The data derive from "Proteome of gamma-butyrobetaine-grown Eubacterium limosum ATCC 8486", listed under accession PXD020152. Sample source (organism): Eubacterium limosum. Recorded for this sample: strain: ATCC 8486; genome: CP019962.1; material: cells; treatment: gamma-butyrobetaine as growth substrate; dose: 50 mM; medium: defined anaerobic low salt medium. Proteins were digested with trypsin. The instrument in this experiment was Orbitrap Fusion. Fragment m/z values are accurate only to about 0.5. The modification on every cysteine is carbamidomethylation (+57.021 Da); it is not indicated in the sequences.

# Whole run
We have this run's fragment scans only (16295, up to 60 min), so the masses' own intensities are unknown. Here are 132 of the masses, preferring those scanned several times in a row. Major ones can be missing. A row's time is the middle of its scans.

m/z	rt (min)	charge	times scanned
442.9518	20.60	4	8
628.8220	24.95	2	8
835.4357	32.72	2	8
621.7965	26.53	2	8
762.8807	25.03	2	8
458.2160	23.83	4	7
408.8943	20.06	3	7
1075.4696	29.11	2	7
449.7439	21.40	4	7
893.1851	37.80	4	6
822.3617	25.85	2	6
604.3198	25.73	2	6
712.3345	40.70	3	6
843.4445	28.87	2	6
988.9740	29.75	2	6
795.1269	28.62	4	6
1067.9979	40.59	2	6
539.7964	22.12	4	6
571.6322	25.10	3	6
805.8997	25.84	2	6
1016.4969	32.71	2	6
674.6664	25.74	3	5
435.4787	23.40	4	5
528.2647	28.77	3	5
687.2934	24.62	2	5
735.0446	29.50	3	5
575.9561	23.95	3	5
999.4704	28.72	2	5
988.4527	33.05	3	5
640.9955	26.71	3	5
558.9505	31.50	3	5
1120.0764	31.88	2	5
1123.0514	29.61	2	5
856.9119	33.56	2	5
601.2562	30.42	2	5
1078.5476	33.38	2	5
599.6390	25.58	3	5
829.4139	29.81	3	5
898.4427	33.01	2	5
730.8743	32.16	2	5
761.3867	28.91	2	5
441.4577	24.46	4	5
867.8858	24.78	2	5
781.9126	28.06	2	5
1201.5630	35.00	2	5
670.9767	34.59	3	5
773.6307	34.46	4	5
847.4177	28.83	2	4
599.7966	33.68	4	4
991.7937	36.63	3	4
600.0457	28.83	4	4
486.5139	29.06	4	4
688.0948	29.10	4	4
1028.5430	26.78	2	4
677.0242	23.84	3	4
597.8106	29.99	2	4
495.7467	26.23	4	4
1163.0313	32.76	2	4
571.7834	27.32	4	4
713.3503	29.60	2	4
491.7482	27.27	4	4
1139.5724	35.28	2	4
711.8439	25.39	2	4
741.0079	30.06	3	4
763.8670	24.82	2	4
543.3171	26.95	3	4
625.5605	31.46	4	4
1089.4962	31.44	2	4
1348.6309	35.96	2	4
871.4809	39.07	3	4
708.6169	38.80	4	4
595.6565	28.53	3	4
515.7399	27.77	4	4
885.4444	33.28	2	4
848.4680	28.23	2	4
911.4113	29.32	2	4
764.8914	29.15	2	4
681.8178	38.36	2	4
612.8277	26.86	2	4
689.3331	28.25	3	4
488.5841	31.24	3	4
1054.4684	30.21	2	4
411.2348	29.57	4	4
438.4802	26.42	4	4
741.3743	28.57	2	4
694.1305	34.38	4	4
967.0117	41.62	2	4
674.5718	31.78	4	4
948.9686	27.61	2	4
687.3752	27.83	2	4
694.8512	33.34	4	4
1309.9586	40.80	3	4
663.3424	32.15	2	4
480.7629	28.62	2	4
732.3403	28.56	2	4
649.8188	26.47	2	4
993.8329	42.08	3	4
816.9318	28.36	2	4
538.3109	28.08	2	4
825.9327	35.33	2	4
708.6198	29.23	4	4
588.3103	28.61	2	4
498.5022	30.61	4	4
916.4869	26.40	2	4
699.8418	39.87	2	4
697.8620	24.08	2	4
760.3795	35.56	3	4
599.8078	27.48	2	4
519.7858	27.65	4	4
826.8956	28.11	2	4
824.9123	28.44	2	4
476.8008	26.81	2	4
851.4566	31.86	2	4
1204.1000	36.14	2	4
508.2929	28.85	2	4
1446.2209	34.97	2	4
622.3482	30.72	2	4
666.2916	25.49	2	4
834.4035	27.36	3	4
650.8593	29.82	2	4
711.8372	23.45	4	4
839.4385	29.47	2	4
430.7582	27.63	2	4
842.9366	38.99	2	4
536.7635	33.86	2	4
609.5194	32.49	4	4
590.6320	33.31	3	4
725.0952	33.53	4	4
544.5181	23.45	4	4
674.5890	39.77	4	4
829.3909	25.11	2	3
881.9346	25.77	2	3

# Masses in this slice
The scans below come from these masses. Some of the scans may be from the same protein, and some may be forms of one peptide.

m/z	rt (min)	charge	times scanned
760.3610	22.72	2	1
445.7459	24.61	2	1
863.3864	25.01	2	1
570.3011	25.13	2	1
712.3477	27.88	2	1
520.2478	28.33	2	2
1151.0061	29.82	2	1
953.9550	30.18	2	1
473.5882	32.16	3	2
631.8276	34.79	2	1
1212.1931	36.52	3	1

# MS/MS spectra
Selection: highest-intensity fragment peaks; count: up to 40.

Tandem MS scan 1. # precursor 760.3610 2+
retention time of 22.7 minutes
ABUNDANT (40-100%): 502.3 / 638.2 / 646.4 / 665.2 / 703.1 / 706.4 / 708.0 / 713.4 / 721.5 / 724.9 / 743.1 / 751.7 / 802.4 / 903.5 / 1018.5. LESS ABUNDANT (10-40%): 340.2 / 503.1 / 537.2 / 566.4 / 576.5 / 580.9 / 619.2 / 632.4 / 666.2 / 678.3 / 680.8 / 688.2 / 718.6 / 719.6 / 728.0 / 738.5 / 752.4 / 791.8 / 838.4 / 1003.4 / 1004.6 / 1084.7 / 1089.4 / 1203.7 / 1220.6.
Fragment annotation:
mz,ion
646.4,y12²⁺
751.7,prec-H2O²⁺
502.3,y5
703.1,y13²⁺
802.4,y7
903.5,y8
1018.5,b9
665.2,y6
503.1,y5 M+1
1203.7,y11-NH3
1220.6,y11
580.9,b11²⁺
1089.4,b10
Interpretation: DIAESTTHYAANAR
Confidence: secure, 99%

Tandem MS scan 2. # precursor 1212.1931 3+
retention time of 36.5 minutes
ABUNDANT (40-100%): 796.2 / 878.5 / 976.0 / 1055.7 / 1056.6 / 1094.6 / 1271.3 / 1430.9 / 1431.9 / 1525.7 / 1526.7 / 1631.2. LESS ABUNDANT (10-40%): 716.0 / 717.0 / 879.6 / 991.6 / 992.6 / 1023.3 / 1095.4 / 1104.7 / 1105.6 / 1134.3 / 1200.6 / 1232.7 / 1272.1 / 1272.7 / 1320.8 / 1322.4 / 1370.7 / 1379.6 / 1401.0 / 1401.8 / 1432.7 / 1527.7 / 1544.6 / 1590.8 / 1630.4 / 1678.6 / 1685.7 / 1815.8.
Fragment annotation:
mz,ion
1055.7,y19²⁺
878.5,y8
1430.9,y14
796.2,y15²⁺
1094.6,b9
1271.3,y23²⁺
1431.9,y14 M+1
976.0,y18²⁺
1525.7,b13
991.6,y9
879.6,y8 M+1
1379.6,b24²⁺
1095.4,b9 M+1
1590.8,y15
1630.4,y29²⁺
1401.0,y25²⁺
992.6,y9 M+1
1104.7,y10
1322.4,b23²⁺
716.0,y14²⁺
1320.8,y24²⁺
1685.7,b14
1232.7,y12
1023.3,b17²⁺
Interpretation: YVINTDECVDCGVCEETCPTGAIISELEASSR
Confidence: probable, 90%

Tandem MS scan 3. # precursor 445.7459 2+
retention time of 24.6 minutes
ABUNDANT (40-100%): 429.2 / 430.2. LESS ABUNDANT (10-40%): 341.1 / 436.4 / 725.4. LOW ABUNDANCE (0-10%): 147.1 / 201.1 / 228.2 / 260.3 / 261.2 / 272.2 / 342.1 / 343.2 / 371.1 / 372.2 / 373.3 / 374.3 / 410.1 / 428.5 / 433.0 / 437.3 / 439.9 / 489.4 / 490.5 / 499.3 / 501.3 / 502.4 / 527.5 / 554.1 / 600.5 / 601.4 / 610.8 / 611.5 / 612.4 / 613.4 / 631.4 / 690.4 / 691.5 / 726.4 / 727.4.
Fragment annotation: nothing assigned
Interpretation: unassigned

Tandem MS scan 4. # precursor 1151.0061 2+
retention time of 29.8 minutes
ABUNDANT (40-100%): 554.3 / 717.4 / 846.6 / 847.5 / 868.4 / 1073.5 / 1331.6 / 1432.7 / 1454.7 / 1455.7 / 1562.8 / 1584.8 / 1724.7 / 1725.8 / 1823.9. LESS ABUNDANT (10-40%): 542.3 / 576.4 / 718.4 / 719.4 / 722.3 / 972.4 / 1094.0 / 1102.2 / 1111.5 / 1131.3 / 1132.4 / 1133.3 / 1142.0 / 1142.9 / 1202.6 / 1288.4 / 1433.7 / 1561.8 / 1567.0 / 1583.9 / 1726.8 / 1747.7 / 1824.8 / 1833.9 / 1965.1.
Fragment annotation:
mz,ion
846.6,y6
717.4,y5
1432.7,y11
554.3,y4
1724.7,y13
1331.6,y10
847.5,y6 M+1
868.4,b7
1454.7,b12
1073.5,y8
1823.9,y14
718.4,y5 M+1
1202.6,y9
1433.7,y11 M+1
1561.8,y12
1583.9,b13
1833.9,b15
576.4,b5
722.3,b6-NH3
1824.8,y14 M+1
Interpretation: GQQYVYETEENLEYSEYR picked at isotope +1
Confidence: secure, 99%

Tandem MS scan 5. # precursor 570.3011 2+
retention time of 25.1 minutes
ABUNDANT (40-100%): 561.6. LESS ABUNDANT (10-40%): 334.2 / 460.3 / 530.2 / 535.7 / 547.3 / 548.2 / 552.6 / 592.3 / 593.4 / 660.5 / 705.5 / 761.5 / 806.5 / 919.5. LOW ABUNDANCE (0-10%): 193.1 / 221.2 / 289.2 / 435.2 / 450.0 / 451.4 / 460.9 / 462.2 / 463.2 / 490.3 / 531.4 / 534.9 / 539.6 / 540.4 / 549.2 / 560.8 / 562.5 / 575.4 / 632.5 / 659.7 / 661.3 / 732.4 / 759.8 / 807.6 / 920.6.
Fragment annotation:
mz,ion
561.6,prec-H2O²⁺
806.5,y7
592.3,y5
919.5,y8
705.5,y6
460.3,y8²⁺
334.2,b3
807.6,y7 M+1
463.2,y4
451.4,y8-H2O²⁺
221.2,b2
435.2,b4
193.1,a2
575.4,y5-NH3
920.6,y8 M+1
Interpretation: GYLTIEQTSK
Confidence: secure, 99%

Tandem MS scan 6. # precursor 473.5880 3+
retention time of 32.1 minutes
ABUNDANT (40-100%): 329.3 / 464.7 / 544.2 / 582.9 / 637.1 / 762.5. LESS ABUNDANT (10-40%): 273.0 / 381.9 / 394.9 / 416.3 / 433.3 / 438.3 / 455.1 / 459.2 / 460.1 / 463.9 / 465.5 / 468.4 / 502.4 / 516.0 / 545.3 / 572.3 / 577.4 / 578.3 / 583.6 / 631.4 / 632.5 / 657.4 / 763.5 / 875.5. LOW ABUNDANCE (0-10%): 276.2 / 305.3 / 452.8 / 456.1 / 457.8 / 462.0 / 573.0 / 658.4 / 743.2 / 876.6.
Fragment annotation:
mz,ion
762.5,y6
329.3,b6²⁺
544.2,b5
637.1,b11²⁺
438.3,y7²⁺
631.4,y5
381.9,y6²⁺
394.9,b7²⁺
516.0,b9²⁺
657.4,b6
875.5,y7
763.5,y6 M+1
572.3,b10²⁺
632.5,y5 M+1
273.0,b5²⁺
416.3,b4
502.4,y4 or y8²⁺
459.2,b8²⁺
276.2,y2
658.4,b6 M+1
876.6,y7 M+1
Interpretation: RAGMQIMELLEK
Confidence: secure, 99%

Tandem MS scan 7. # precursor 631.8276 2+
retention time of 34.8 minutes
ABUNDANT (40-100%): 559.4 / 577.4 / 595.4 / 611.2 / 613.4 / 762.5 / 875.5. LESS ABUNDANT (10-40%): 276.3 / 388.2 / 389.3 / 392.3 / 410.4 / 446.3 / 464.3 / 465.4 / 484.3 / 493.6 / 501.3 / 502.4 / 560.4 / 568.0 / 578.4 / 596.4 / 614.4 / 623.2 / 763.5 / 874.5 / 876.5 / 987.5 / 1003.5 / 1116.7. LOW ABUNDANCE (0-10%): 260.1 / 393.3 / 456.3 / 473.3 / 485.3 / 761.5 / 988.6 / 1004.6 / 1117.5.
Compared with scan 6, this peptide measures about 156.10 Da lighter. Recurring here: that scan's y2, y6 and y7. Moved by the same mass: scan 6's b4 to 260.1 (b3 here), b5 to 388.2 (b4 here), b6 to 501.3 (b5 here).
Fragment annotation:
mz,ion
762.5,y6
875.5,y7
502.4,y4
763.5,y6 M+1
501.3,b5
876.5,y7 M+1
389.3,y3
568.0,y9²⁺
987.5,b9
1003.5,y8
484.3,b5-NH3
874.5,b8
623.2,prec-H2O²⁺
388.2,b4
1116.7,b10 or y9-H2O
276.3,y2
473.3,a5
1004.6,y8 M+1
260.1,b3
988.6,b9 M+1
761.5,b7
Interpretation: AGMQIMELLEK
Confidence: secure, 99%

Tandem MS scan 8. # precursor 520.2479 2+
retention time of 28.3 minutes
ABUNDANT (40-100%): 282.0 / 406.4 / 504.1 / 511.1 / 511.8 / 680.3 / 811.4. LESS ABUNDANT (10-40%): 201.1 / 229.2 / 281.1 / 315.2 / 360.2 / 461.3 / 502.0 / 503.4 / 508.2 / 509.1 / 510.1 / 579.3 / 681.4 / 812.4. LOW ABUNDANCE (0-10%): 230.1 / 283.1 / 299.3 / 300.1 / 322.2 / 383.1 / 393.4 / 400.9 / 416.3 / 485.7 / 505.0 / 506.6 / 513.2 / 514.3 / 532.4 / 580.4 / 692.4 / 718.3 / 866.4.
Fragment annotation:
mz,ion
511.1,prec-H2O²⁺
811.4,y7
680.3,y6
406.4,y7²⁺
201.1,a2
812.4,y7 M+1
229.2,b2
508.2,y4
681.4,y6 M+1
579.3,y5
360.2,b3
461.3,b4
509.1,y4 M+1
322.2,y2
514.3,b5-H2O
393.4,y3
718.3,b7
532.4,b5
Interpretation: DIMTADAFR
Confidence: secure, 99%

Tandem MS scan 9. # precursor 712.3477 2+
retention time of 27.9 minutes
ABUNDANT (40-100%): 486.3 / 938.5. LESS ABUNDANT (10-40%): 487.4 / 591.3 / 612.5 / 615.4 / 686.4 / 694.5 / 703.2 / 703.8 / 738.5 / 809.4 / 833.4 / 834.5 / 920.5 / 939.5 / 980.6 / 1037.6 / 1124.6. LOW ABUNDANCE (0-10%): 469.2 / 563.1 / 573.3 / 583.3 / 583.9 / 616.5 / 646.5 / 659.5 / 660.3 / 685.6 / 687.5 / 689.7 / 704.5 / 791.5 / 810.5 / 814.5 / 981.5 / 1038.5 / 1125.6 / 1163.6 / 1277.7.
Fragment annotation:
mz,ion
486.3,y4
938.5,b9
833.4,y7
939.5,b9 M+1
615.4,y5
686.4,y6
612.5,y11²⁺
1124.6,y10
809.4,b8
703.2,prec-H2O²⁺
834.5,y7 M+1
487.4,y4 M+1
1037.6,y9
591.3,b6
738.5,b7
980.6,y8
920.5,b9-H2O
1125.6,y10 M+1
687.5,y6 M+1
616.5,y5 M+1
1163.6,b11
810.5,b8 M+1
1038.5,y9 M+1
791.5,b8-H2O
981.5,y8 M+1
469.2,y4-NH3
1277.7,b12
563.1,y10²⁺
573.3,b6-H2O
Interpretation: AEVSGFFAEPQNK
Confidence: secure, 99%

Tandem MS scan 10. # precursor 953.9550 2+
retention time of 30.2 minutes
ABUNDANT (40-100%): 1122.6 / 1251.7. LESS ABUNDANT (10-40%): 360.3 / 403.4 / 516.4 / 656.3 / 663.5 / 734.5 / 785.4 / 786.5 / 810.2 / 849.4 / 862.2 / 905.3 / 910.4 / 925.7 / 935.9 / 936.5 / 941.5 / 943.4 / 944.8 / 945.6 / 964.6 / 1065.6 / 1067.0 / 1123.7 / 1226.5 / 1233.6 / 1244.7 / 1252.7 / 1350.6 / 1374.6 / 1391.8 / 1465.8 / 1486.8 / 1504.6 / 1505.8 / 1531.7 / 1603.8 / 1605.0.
Fragment annotation:
mz,ion
1122.6,y10
1251.7,y11
785.4,b7
1244.7,b12
663.5,y5
1123.7,y10 M+1
944.8,prec-H2O²⁺
1603.8,b15
1391.8,b13
516.4,y4
656.3,b6
1350.6,y12
1226.5,b12-H2O
403.4,y3
1465.8,y13
1252.7,y11 M+1
1486.8,b14-H2O
943.4,b9
734.5,y6
1065.6,y9
862.2,y15²⁺
1374.6,b13-NH3
786.5,b7 M+1
1504.6,b14
925.7,b9-H2O
964.6,y8
849.4,y7
1233.6,y11-H2O
Interpretation: AIQEDVEGTDDAFLVER
Confidence: secure, 99%

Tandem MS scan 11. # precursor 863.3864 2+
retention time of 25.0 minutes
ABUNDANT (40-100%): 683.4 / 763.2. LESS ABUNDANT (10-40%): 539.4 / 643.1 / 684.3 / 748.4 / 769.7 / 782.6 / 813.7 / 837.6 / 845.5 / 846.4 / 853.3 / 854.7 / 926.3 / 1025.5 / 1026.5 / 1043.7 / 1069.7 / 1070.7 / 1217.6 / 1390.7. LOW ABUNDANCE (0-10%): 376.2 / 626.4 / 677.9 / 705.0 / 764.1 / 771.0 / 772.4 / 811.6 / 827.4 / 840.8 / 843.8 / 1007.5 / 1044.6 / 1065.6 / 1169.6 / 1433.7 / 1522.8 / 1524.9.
Fragment annotation:
mz,ion
683.4,y7
854.7,prec-H2O²⁺
769.7,y15²⁺
1025.5,b10-H2O
684.3,y7 M+1
1043.7,b10
845.5,a8
1069.7,y11
1026.5,b10-H2O M+1
782.6,y8
853.3,y9
539.4,y5
1390.7,y14
376.2,y4
626.4,y6
1522.8,b15
1433.7,b14-H2O
1169.6,b12-H2O
1044.6,b10 M+1
Interpretation: TSFSSM[Oxidation]SEAVGSYTAGK
Confidence: secure, 99%

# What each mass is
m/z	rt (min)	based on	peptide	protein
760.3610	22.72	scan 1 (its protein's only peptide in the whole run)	DIAESTTHYAANAR	Uncharacterized protein (A0ABT5UM96) (rests on one peptide)
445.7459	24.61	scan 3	unknown	-
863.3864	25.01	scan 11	TSFSSM[Oxidation]SEAVGSYTAGK	ilvD
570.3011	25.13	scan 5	GYLTIEQTSK	DUF2207 domain-containing protein (A0ABT5UR45)
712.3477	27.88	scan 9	AEVSGFFAEPQNK	DUF2207 domain-containing protein (A0ABT5UR45)
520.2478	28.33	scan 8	DIMTADAFR	ilvD
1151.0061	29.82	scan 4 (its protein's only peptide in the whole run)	GQQYVYETEENLEYSEYR picked at isotope +1	Uncharacterized protein (A0ABT5UM96) (rests on one peptide)
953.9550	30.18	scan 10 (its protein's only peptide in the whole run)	AIQEDVEGTDDAFLVER	ispD (rests on one peptide)
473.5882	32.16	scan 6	RAGMQIMELLEK	ilvD
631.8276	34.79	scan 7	AGMQIMELLEK	ilvD
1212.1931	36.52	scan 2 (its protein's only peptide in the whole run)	YVINTDECVDCGVCEETCPTGAIISELEASSR	Ferredoxin (A0AAC9QX51) (rests on one peptide)

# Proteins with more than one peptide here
- Scans 1 and 4: 2 peptides of Uncharacterized protein (PTZ04_00230, A0ABT5UM96). These scans cover residues 15-32 and 36-49 of its 87 residues.
- Scans 5 and 9: 2 peptides of DUF2207 domain-containing protein (PTZ04_14355, A0ABT5UR45). These scans cover residues 303-312 and 364-376 of its 634 residues.
- Scans 6, 7, 8 and 11: 4 peptides of Dihydroxy-acid dehydratase (ilvD, A0ABT5USW9). These scans cover residues 155-171, 230-241 and 247-255 of its 552 residues.